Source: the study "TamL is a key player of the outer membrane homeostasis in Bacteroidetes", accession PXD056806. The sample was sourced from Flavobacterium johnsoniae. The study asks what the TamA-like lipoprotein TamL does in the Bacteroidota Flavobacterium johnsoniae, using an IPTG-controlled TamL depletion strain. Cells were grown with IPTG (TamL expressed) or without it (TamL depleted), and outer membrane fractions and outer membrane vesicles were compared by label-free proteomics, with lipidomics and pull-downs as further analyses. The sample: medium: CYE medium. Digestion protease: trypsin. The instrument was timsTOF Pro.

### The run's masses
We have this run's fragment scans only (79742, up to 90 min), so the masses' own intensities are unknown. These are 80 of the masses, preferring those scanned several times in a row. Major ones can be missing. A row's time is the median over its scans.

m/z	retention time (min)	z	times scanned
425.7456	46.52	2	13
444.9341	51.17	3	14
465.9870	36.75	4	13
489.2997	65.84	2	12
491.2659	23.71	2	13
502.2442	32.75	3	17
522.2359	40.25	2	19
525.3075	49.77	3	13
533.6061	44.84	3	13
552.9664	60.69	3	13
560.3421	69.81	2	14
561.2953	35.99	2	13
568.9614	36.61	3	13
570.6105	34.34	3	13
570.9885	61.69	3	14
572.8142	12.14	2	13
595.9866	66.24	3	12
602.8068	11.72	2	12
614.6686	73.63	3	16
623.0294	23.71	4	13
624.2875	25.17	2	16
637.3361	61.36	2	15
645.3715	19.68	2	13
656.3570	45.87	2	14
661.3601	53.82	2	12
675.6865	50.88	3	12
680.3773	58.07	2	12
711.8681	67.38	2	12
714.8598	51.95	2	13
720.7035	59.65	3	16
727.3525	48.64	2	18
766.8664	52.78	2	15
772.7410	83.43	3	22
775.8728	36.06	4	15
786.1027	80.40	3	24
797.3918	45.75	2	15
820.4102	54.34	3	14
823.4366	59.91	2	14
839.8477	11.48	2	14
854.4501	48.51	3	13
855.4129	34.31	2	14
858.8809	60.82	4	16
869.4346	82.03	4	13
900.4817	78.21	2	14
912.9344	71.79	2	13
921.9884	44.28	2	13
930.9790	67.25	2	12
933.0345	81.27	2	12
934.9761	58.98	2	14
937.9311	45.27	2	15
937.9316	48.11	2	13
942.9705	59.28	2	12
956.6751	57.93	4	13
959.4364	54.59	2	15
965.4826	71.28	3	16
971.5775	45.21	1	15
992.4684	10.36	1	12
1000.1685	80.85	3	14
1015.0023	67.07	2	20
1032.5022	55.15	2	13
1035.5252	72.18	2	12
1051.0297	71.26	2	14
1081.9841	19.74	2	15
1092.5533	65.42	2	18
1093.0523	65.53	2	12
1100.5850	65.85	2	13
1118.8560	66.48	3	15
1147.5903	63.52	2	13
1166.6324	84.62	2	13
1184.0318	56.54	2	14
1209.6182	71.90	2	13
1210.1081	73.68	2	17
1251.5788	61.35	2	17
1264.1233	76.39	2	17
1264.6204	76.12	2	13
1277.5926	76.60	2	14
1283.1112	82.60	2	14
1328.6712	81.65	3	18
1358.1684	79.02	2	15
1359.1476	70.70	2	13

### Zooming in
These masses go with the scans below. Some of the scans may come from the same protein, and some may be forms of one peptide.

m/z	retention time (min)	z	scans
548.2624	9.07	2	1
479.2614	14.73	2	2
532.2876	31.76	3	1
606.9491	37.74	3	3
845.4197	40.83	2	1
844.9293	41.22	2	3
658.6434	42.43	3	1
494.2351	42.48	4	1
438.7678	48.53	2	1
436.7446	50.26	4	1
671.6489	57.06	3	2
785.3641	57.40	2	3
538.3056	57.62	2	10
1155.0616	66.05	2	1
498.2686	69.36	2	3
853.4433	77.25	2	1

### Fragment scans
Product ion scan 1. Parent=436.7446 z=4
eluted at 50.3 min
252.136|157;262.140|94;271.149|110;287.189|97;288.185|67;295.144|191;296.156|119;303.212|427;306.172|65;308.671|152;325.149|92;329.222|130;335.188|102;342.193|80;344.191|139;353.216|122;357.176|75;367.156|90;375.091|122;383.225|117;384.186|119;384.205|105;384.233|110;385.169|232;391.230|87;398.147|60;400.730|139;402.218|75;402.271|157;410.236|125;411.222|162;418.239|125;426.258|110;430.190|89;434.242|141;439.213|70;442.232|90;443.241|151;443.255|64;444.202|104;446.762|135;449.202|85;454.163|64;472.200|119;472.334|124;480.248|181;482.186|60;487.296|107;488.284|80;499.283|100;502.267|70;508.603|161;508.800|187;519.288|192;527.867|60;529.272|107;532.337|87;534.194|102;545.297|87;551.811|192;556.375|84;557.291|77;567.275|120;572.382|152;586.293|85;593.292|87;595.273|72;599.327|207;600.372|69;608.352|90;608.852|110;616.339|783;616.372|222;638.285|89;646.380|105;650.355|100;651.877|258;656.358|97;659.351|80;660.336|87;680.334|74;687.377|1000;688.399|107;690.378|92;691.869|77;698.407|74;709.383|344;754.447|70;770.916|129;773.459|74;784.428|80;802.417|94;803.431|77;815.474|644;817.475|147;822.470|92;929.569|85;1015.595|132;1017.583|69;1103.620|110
Assigned peaks:
- 303.212: y2 +KR
- 418.239: y3 +D
- 519.288: y4 +T
- 616.339: y5 +P
- 308.671: y5++
- 687.377: y6 +A
- 344.191: y6++
- 815.474: y7 +K
- 1015.595: y9 +SL
- 551.811: y10++ +S
- 608.352: y11++ +L
- 651.877: y12++ +S
- 709.383: y13++ +D
- 442.232: b4
- 529.272: b5 +S
- 502.267: y4-NH3
- 335.188: y6-H2O++
- 385.169: int APTD
- 430.190: int NLDS
- 608.852: y11++ iso1
ID: VNLDSLSSLKAPTDKR, 99%
Protein: Lipoprotein (SAMN05444388_101765, A0A1M5H9Y4)

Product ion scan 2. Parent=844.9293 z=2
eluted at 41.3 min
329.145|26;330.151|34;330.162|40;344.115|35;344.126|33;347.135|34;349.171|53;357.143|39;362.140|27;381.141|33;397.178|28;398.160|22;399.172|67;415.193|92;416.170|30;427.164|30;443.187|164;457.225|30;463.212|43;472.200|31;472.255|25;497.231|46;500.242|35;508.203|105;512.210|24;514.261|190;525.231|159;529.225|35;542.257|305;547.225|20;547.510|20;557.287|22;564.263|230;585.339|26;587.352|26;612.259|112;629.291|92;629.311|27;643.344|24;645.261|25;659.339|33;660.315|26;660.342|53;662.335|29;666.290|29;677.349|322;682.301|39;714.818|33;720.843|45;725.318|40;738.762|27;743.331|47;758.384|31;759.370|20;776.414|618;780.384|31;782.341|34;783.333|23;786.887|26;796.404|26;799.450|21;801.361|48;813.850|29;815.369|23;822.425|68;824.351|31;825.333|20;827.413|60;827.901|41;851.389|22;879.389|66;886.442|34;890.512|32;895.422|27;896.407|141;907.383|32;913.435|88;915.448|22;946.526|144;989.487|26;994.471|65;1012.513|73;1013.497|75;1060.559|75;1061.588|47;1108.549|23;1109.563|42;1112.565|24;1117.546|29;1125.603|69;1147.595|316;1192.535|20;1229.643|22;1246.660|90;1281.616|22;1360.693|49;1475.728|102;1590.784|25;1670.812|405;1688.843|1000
Assigned peaks:
- 349.171: y3 +SDK
- 463.212: y4 +N
- 564.263: y5 +T
- 677.349: y6 +L
- 776.414: y7 +V
- 946.526: y9 +GI
- 1060.559: y10 +N
- 1147.595: y11 +S
- 1246.660: y12 +V
- 1360.693: y13 +N
- 1475.728: y14 +D
- 329.145: b3 +VND
- 443.187: b4 +N
- 542.257: b5 +V
- 629.291: b6 +S
- 743.331: b7 +N
- 913.435: b9 +GI
- 1012.513: b10 +V
- 1125.603: b11 +L
- 659.339: y6-H2O
- 660.315: y6-NH3
- 1229.643: y12-NH3
- 786.887: y15-NH3++
- 525.231: b5-NH3
- 612.259: b6-NH3
- 725.318: b7-H2O
- 782.341: b8-H2O
- 783.333: b8-NH3
- 895.422: b9-H2O
- 896.407: b9-NH3
- 1108.549: b11-NH3
- 415.193: a4
- 514.261: a5
- 1688.843: precursor
ID: VNDNVSNGIVLTNSDK, 99%
Protein: TonB-dependent transporter Oar-like beta-barrel domain-containing protein (Fjoh_3841, A5FD66)

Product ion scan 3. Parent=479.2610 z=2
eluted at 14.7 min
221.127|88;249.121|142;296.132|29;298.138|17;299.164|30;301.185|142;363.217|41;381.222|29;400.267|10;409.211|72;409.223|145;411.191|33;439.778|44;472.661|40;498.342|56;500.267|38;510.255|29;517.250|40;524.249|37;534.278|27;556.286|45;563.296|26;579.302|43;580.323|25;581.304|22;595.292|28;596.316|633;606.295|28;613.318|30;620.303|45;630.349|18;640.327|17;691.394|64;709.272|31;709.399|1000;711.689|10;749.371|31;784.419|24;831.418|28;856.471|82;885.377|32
Assigned peaks:
- 301.185: y3 +PGK
- 596.316: y6 +GTH
- 709.399: y7 +I
- 856.471: y8 +F
- 249.121: b2 +TF
- 691.394: y7-H2O
- 221.127: a2
- 409.223: int IGTH
ID: TFIGTHPGK, 98%
Protein: TonB-dependent transporter Oar-like beta-barrel domain-containing protein (Fjoh_3841, A5FD66)

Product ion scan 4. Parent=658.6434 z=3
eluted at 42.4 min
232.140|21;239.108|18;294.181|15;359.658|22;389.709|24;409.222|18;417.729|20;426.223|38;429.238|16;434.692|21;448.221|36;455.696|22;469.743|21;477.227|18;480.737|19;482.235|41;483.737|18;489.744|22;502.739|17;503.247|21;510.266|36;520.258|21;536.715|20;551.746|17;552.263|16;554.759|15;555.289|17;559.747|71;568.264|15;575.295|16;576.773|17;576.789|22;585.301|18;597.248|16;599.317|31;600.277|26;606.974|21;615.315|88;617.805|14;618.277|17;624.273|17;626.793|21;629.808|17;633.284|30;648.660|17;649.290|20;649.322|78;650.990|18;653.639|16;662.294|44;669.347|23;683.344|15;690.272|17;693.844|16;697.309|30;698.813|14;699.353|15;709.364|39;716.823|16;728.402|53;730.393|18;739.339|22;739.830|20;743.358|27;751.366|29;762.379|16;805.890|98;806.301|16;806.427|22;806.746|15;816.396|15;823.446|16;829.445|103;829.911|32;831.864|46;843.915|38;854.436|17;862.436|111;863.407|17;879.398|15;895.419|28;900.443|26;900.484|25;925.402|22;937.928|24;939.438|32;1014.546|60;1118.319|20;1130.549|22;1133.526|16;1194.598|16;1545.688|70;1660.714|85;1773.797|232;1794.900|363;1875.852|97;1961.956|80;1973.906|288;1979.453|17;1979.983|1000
Assigned peaks:
- 232.140: y2 +GR
- 482.235: y4 +YS
- 709.364: y7 +GAV
- 554.759: y10++ +HDF
- 1545.688: y15
- 1660.714: y16 +D
- 1773.797: y17 +L
- 937.928: y18++ +T
- 429.238: b4
- 751.366: b8
- 559.747: b11++ +DHD
- 633.284: b12++ +F
- 697.309: b14++ +GA
- 477.227: y9-H2O++
- 624.273: b12-H2O++
- 1973.906: precursor
ID: VTLDAGHGDHDFGAVYSGR, 99%
Protein: N-acetylmuramoyl-L-alanine amidase (SAMN05444388_10255, A0A1M6XRN2)

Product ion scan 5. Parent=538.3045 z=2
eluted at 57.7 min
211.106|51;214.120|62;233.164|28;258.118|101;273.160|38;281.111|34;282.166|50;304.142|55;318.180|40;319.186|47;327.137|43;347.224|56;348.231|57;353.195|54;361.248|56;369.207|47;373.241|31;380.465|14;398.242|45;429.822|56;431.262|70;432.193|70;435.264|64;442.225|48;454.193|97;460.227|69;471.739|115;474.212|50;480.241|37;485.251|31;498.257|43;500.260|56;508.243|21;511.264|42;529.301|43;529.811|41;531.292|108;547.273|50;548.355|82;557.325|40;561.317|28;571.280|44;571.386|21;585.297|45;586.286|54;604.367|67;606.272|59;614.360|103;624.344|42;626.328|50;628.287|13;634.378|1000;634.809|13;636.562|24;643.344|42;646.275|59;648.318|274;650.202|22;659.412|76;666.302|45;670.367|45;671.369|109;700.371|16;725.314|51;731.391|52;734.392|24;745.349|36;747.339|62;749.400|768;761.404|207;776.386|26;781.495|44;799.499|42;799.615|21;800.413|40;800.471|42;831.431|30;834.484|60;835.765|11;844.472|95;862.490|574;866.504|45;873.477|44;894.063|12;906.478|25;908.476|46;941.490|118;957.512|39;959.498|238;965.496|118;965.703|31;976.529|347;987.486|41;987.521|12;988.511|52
Assigned peaks:
- 347.224: y3 +SLK
- 634.378: y6 +SLS
- 749.400: y7 +D
- 862.490: y8 +L
- 976.529: y9 +N
- 214.120: b2 +VN
- 442.225: b4 +LD
- 731.391: y7-H2O
- 844.472: y8-H2O
- 959.498: y9-NH3
- 624.344: b6-H2O
- 529.301: precursor-H2O++
ID: VNLDSLSSLK, 99%
Protein: Lipoprotein (SAMN05444388_101765, A0A1M5H9Y4)

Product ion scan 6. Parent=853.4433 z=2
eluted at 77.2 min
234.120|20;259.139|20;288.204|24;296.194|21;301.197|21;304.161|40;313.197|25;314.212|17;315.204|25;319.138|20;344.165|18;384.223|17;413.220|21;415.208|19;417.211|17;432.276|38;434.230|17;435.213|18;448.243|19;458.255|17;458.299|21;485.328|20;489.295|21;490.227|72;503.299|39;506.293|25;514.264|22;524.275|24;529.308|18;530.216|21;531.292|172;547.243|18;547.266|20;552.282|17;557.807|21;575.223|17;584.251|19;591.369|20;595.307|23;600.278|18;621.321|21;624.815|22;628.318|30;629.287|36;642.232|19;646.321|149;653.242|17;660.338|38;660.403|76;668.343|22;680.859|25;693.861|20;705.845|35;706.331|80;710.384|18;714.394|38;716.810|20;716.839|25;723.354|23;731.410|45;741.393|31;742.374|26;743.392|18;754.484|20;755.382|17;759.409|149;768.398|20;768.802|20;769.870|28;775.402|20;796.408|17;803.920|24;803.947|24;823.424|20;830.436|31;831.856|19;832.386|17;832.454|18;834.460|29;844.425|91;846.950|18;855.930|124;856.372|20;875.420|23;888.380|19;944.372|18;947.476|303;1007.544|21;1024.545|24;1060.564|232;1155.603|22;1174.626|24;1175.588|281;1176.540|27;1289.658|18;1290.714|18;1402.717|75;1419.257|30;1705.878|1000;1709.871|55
Assigned peaks:
- 288.204: y2 +LR
- 660.403: y6
- 832.454: y8 +GD
- 947.476: y9 +N[Deamidated]
- 1060.564: y10 +L
- 1175.588: y11 +D
- 1402.717: y13 +NL
- 775.402: y14++ +F
- 803.920: y15++ +G
- 304.161: b3 +VGF
- 531.292: b5 +NL
- 646.321: b6 +D
- 759.409: b7 +L
- 514.264: b5-NH3
- 628.318: b6-H2O
- 629.287: b6-NH3
- 741.393: b7-H2O
- 742.374: b7-NH3
- 503.299: a5
- 731.410: a7
- 844.425: precursor-H2O++
- 1705.878: precursor
- 319.138: int GFN
- 490.227: int FNLD
ID: VGFNLDLN[Deamidated]GDASTLLR, 99%
Protein: TonB-dependent transporter Oar-like beta-barrel domain-containing protein (Fjoh_3841, A5FD66)

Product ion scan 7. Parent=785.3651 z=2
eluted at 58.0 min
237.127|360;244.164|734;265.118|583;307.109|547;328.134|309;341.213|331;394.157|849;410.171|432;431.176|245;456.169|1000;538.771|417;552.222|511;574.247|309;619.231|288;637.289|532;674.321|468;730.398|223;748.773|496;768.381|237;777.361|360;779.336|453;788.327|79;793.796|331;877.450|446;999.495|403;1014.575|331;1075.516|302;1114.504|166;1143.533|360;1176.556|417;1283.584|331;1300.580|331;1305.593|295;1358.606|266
Assigned peaks:
- 244.164: y2 +PK
- 341.213: y3 +P
- 1075.516: y10
- 1176.556: y11 +T
- 1305.593: y12 +E
- 265.118: b2 +TY
- 394.157: b3 +E
- 574.247: b5-H2O
- 237.127: a2
ID: TYETPGFDNGFPPK, 90%
Protein: Lipoprotein (SAMN05444388_101765, A0A1M5H9Y4)

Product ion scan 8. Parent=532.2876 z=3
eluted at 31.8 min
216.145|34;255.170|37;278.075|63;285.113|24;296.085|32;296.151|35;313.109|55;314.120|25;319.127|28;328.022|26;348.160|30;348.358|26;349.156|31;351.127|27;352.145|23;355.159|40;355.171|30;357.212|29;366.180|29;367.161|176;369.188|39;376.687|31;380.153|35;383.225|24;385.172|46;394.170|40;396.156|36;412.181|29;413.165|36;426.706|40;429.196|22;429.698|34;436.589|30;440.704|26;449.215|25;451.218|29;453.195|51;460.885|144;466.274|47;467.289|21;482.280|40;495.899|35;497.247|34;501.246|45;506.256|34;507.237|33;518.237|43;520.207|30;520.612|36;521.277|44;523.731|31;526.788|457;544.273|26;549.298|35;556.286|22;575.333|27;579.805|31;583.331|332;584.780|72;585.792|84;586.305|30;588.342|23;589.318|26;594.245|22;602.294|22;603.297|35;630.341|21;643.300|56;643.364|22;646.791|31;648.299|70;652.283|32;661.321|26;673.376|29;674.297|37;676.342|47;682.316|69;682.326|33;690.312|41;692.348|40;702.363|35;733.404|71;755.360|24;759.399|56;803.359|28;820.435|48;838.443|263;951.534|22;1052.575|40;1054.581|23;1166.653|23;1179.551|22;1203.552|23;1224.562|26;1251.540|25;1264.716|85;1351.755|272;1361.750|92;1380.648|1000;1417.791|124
Assigned peaks:
- 466.274: y3 +YKR
- 838.443: y6 +EKD
- 951.534: y7 +L
- 1052.575: y8 +T
- 526.788: y8++
- 583.331: y9++ +I
- 1264.716: y10 +V
- 1351.755: y11 +S
- 733.404: y12++ +N
- 820.435: y6-H2O
- 313.109: b3-H2O
- 412.181: b4-H2O
- 413.165: b4-NH3
- 556.286: b10-H2O++
- 702.363: b12-NH3++
ID: ENSVITLEKDYKR, 99%
Protein: N-acetylmuramoyl-L-alanine amidase (SAMN05444388_10255, A0A1M6XRN2)

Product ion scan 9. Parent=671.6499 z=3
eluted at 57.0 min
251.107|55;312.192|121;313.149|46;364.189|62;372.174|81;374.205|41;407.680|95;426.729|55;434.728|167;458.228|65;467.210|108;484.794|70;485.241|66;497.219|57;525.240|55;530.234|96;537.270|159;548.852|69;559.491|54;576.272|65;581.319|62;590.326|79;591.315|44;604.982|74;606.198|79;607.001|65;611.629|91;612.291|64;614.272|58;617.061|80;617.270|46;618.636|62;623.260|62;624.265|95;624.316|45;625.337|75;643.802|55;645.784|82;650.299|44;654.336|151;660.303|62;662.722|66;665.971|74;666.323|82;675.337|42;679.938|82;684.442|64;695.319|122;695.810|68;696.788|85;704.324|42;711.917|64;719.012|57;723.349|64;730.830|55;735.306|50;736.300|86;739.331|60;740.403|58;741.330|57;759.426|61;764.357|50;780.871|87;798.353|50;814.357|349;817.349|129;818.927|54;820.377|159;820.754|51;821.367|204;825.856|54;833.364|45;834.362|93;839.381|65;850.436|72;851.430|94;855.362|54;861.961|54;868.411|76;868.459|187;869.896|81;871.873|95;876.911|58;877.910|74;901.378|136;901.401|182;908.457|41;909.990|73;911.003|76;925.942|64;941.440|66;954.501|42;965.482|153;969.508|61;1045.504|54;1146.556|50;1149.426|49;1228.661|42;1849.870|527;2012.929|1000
Assigned peaks:
- 654.336: y5
- 814.357: y6 +C[Carbamidomethyl]
- 407.680: y6++
- 901.401: y7 +S
- 645.784: y10++ +QNF
- 695.319: y11++ +V
- 820.377: y13++ +YS
- 876.911: y14++ +I
- 1849.870: y15 +P
- 374.205: b3 +YPI
- 537.270: b4 +Y
- 851.430: b7 +SVQ
- 965.482: b8 +N
- 868.411: y14-NH3++
- 665.971: precursor-NH3+++
- 2012.929: precursor
- 364.189: int IYS
ID: YPIYSVQNFSC[Carbamidomethyl]NDIHR, 99%
Protein: AraC-type DNA-binding protein (SAMN05444388_101177, A0A1M5FZW4)

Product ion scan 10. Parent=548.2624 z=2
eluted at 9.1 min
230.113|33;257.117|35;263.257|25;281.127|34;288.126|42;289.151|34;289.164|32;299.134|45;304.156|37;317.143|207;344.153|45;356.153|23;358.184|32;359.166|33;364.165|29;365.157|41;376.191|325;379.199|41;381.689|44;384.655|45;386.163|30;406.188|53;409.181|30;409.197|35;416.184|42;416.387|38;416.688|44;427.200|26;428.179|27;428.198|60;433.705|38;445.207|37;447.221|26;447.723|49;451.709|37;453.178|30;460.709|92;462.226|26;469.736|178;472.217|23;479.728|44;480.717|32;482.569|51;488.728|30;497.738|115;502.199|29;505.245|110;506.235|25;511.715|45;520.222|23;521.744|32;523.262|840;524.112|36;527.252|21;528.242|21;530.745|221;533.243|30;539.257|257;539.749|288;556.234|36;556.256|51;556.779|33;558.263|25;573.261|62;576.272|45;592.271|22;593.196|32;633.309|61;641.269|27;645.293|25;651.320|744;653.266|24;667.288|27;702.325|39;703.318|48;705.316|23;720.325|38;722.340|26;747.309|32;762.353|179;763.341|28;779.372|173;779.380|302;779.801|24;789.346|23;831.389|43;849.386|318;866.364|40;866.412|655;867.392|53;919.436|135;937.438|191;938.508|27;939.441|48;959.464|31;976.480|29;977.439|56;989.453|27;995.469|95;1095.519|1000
Assigned peaks:
- 289.164: y2 +NR
- 376.191: y3 +S
- 523.262: y4 +F
- 651.320: y5 +Q
- 779.380: y6 +Q
- 866.412: y7 +S
- 433.705: y7++
- 937.438: y8 +A
- 497.738: y9++ +G
- 230.113: b3 +TGA
- 317.143: b4 +S
- 445.207: b5 +Q
- 573.261: b6 +Q
- 720.325: b7 +F
- 358.184: y3-H2O
- 359.166: y3-NH3
- 505.245: y4-H2O
- 506.235: y4-NH3
- 633.309: y5-H2O
- 762.353: y6-NH3
- 849.386: y7-NH3
- 919.436: y8-H2O
- 460.709: y8-NH3++
- 977.439: y9-NH3
- 488.728: y9-H2O++
- 299.134: b4-H2O
- 427.200: b5-H2O
- 428.179: b5-NH3
- 556.234: b6-NH3
- 702.325: b7-H2O
- 703.318: b7-NH3
- 789.346: b8-H2O
- 289.151: a4
- 539.257: precursor-H2O++
- 539.749: precursor-NH3++
- 1095.519: precursor
- 344.153: int SQQ
ID: TGASQQFSNR, 99%
Protein: TonB-dependent transporter Oar-like beta-barrel domain-containing protein (Fjoh_3841, A5FD66)

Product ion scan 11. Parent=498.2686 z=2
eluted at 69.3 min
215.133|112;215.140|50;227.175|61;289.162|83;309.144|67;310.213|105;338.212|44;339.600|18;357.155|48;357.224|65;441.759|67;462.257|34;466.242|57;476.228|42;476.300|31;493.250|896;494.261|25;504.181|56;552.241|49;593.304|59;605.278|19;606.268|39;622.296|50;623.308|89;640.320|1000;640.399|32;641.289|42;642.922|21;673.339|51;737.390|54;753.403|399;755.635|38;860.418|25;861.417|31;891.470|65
Assigned peaks:
- 289.162: y2 +NR
- 493.250: y4 +GF
- 640.320: y5 +F
- 753.403: y6 +L
- 476.228: y4-NH3
- 338.212: b3-H2O
- 215.140: a2
- 227.175: int LL
ID: ELLFGFNR, 99%
Protein: RagB/SusD domain protein (Fjoh_3801, A5FDB1)

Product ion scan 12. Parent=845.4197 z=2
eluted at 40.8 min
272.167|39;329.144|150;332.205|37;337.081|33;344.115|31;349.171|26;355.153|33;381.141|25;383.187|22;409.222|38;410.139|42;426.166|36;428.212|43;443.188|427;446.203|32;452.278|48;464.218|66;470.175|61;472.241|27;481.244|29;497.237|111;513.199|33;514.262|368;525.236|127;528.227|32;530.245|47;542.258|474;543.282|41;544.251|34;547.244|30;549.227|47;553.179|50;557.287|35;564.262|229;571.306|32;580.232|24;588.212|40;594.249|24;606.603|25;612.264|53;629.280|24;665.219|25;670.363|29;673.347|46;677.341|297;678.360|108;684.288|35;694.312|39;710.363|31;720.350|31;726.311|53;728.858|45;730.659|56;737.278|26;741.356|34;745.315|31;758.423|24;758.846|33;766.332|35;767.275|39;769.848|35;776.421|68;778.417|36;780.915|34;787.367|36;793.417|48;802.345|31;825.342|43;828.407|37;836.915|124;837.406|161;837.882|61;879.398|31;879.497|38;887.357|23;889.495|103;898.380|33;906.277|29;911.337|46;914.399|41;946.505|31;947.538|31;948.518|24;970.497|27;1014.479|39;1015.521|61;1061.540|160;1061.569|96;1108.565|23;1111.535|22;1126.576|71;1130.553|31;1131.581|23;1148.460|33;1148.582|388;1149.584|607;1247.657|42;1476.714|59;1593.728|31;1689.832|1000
Against scan 2, this peptide measures about 0.98 Da heavier. The peaks in common include that scan's b4, b5, b6, y3, y5, y6, y7 and y9. Shifted by that mass: that scan's b11 to 1126.576, y10 to 1061.540, y11 to 1148.582, y12 to 1247.657, y14 to 1476.714.
Assigned peaks:
- 349.171: y3 +SDK
- 564.262: y5 +TN
- 677.341: y6 +L
- 776.421: y7 +V
- 889.495: y8 +I
- 946.505: y9 +G
- 1061.540: y10 +N[Deamidated]
- 1148.582: y11 +S
- 1247.657: y12 +V
- 1476.714: y14 +DN
- 329.144: b3 +VND
- 443.188: b4 +N
- 542.258: b5 +V
- 629.280: b6 +S
- 1126.576: b11
- 547.244: y5-NH3
- 1130.553: y11-H2O
- 787.367: y15-NH3++
- 426.166: b4-NH3
- 525.236: b5-NH3
- 612.264: b6-NH3
- 726.311: b7-H2O
- 1108.565: b11-H2O
- 514.262: a5
- 836.915: precursor-NH3++
- 1689.832: precursor
ID: VNDNVSN[Deamidated]GIVLTNSDK, 99%
Protein: TonB-dependent transporter Oar-like beta-barrel domain-containing protein (Fjoh_3841, A5FD66)

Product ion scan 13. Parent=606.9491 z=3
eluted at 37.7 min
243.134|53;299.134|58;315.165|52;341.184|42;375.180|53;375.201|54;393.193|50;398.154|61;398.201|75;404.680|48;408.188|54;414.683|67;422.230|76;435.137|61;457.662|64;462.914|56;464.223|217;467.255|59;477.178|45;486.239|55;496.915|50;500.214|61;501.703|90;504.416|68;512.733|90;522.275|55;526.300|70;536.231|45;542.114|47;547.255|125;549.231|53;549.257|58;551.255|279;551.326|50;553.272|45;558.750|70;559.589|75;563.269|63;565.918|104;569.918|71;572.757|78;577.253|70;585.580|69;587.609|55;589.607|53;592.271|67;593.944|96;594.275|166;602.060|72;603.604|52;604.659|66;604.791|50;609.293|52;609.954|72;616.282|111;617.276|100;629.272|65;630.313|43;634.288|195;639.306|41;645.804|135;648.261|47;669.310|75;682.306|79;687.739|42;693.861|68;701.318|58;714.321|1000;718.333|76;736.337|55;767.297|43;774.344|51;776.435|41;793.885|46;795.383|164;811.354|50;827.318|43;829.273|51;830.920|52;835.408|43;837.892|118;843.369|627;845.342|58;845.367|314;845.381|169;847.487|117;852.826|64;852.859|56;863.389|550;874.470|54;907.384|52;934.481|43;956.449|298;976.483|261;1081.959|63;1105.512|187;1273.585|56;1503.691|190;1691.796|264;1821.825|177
Assigned peaks:
- 393.193: y3 +MSR
- 464.223: y4 +A
- 551.255: y5 +S
- 714.321: y6 +Y
- 843.369: y7 +E
- 956.449: y8 +I
- 315.165: b3 +KAD
- 547.255: b5 +MT
- 634.288: b6 +S
- 863.389: b8 +TQ
- 976.483: b9 +I
- 1105.512: b10 +E
- 553.272: b10++
- 375.180: y3-H2O
- 616.282: b6-H2O
- 845.381: b8-H2O
- 669.310: b12-H2O++
- 243.134: int IE
ID: KADMTSTQIEYSAMSR, 99%
Protein: Lipoprotein (SAMN05444388_101765, A0A1M5H9Y4)

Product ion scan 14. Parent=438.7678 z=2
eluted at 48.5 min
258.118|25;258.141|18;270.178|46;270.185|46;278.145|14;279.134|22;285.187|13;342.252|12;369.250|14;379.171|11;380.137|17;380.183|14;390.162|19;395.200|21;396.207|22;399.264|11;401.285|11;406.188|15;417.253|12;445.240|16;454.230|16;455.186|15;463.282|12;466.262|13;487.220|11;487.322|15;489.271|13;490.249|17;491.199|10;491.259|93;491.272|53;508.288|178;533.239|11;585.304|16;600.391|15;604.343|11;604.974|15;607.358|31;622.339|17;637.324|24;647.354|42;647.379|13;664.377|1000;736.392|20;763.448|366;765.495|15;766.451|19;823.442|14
Assigned peaks:
- 395.200: y3 +GYR
- 508.288: y4 +L
- 607.358: y5 +V
- 664.377: y6 +G
- 763.448: y7 +V
- 270.185: b3 +IVG
- 369.250: b4 +V
- 491.259: y4-NH3
- 647.354: y6-NH3
ID: IVGVLGYR, 99%
Protein: TonB-dependent transporter Oar-like beta-barrel domain-containing protein (Fjoh_3841, A5FD66)

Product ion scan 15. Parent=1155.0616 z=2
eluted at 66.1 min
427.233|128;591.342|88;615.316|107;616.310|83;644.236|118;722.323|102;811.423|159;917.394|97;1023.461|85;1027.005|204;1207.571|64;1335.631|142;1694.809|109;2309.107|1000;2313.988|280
Assigned peaks:
- 1023.461: y9
- 1207.571: y11 +LA
- 1335.631: y12 +Q
- 1694.809: y15 +PVY
- 615.316: b7
- 811.423: b9 +PV
- 2309.107: precursor
ID: STAAGNIPVYQLATQTDTNGMR, 60%; something unlisted, 40%
Protein: TonB-dependent transporter Oar-like beta-barrel domain-containing protein (Fjoh_3841, A5FD66), if the peptide is right

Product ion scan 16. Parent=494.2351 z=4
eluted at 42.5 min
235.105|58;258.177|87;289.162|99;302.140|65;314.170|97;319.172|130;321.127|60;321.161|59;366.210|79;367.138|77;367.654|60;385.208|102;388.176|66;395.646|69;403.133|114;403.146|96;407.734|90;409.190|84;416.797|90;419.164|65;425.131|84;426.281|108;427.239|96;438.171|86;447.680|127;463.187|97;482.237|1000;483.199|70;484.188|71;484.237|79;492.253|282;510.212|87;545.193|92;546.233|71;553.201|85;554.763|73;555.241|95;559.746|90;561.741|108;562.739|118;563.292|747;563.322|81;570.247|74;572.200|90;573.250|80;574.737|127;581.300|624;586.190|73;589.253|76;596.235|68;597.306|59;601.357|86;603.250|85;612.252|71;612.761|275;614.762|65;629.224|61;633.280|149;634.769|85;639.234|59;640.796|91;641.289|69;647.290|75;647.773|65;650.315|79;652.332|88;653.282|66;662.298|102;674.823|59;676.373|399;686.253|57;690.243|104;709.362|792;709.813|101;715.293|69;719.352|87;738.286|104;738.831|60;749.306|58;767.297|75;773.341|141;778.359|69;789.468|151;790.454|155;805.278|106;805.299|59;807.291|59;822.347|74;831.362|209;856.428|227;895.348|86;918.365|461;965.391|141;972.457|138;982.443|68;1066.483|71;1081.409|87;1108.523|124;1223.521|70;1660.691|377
Same neutral mass as scan 4, in a different charge state and at about the same time. Shared peaks include that scan's b11++, b12++, y4, y7, y10++ and y16.
Assigned peaks:
- 319.172: y3 +SGR
- 482.237: y4 +Y
- 581.300: y5 +V
- 652.332: y6 +A
- 709.362: y7 +G
- 856.428: y8 +F
- 1108.523: y10 +HD
- 554.763: y10++
- 1223.521: y11 +D
- 640.796: y12++ +G
- 773.341: y15++ +AGH
- 1660.691: y16 +D
- 559.746: b11++
- 633.280: b12++ +F
- 302.140: y3-NH3
- 563.292: y5-H2O
- 822.347: y16-NH3++
- 367.138: int GHGD
ID: VTLDAGHGDHDFGAVYSGR, 99%
Protein: N-acetylmuramoyl-L-alanine amidase (SAMN05444388_10255, A0A1M6XRN2)

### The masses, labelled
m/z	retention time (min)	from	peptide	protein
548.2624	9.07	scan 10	TGASQQFSNR	TonB-dependent transporter Oar-like beta-barrel domain-containing protein (A5FD66)
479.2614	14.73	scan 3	TFIGTHPGK	TonB-dependent transporter Oar-like beta-barrel domain-containing protein (A5FD66)
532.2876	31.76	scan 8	ENSVITLEKDYKR	N-acetylmuramoyl-L-alanine amidase (A0A1M6XRN2)
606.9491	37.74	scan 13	KADMTSTQIEYSAMSR	Lipoprotein (A0A1M5H9Y4)
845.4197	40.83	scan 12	VNDNVSN[Deamidated]GIVLTNSDK	TonB-dependent transporter Oar-like beta-barrel domain-containing protein (A5FD66)
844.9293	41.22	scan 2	VNDNVSNGIVLTNSDK	TonB-dependent transporter Oar-like beta-barrel domain-containing protein (A5FD66)
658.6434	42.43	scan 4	VTLDAGHGDHDFGAVYSGR	N-acetylmuramoyl-L-alanine amidase (A0A1M6XRN2)
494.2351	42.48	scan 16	VTLDAGHGDHDFGAVYSGR	N-acetylmuramoyl-L-alanine amidase (A0A1M6XRN2)
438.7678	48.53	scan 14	IVGVLGYR	TonB-dependent transporter Oar-like beta-barrel domain-containing protein (A5FD66)
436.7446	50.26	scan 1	VNLDSLSSLKAPTDKR	Lipoprotein (A0A1M5H9Y4)
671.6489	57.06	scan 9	YPIYSVQNFSC[Carbamidomethyl]NDIHR	AraC-type DNA-binding protein (A0A1M5FZW4)
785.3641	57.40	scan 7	TYETPGFDNGFPPK	Lipoprotein (A0A1M5H9Y4)
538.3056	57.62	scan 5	VNLDSLSSLK	Lipoprotein (A0A1M5H9Y4)
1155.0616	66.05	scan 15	STAAGNIPVYQLATQTDTNGMR (uncertain)	TonB-dependent transporter Oar-like beta-barrel domain-containing protein (A5FD66), if the peptide is right
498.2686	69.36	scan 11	ELLFGFNR	RagB/SusD domain protein (A5FDB1)
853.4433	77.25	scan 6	VGFNLDLN[Deamidated]GDASTLLR	TonB-dependent transporter Oar-like beta-barrel domain-containing protein (A5FD66)

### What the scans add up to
- Scans 1, 5, 7 and 13: 4 peptides of Lipoprotein (SAMN05444388_101765, A0A1M5H9Y4). These scans cover residues 22-37, 80-95 and 113-126 of its 141 residues.
- Scans 2, 3, 6, 10, 12 and 14: 5 peptides of TonB-dependent transporter Oar-like beta-barrel domain-containing protein (Fjoh_3841, A5FD66). These scans cover residues 130-139, 258-266, 647-662, 800-815 and 883-890 of its 1105 residues. Scan 15 may belong here too.
- Scans 4, 8 and 16: 2 peptides of N-acetylmuramoyl-L-alanine amidase (SAMN05444388_10255, A0A1M6XRN2). These scans cover residues 31-49 and 137-149 of its 373 residues.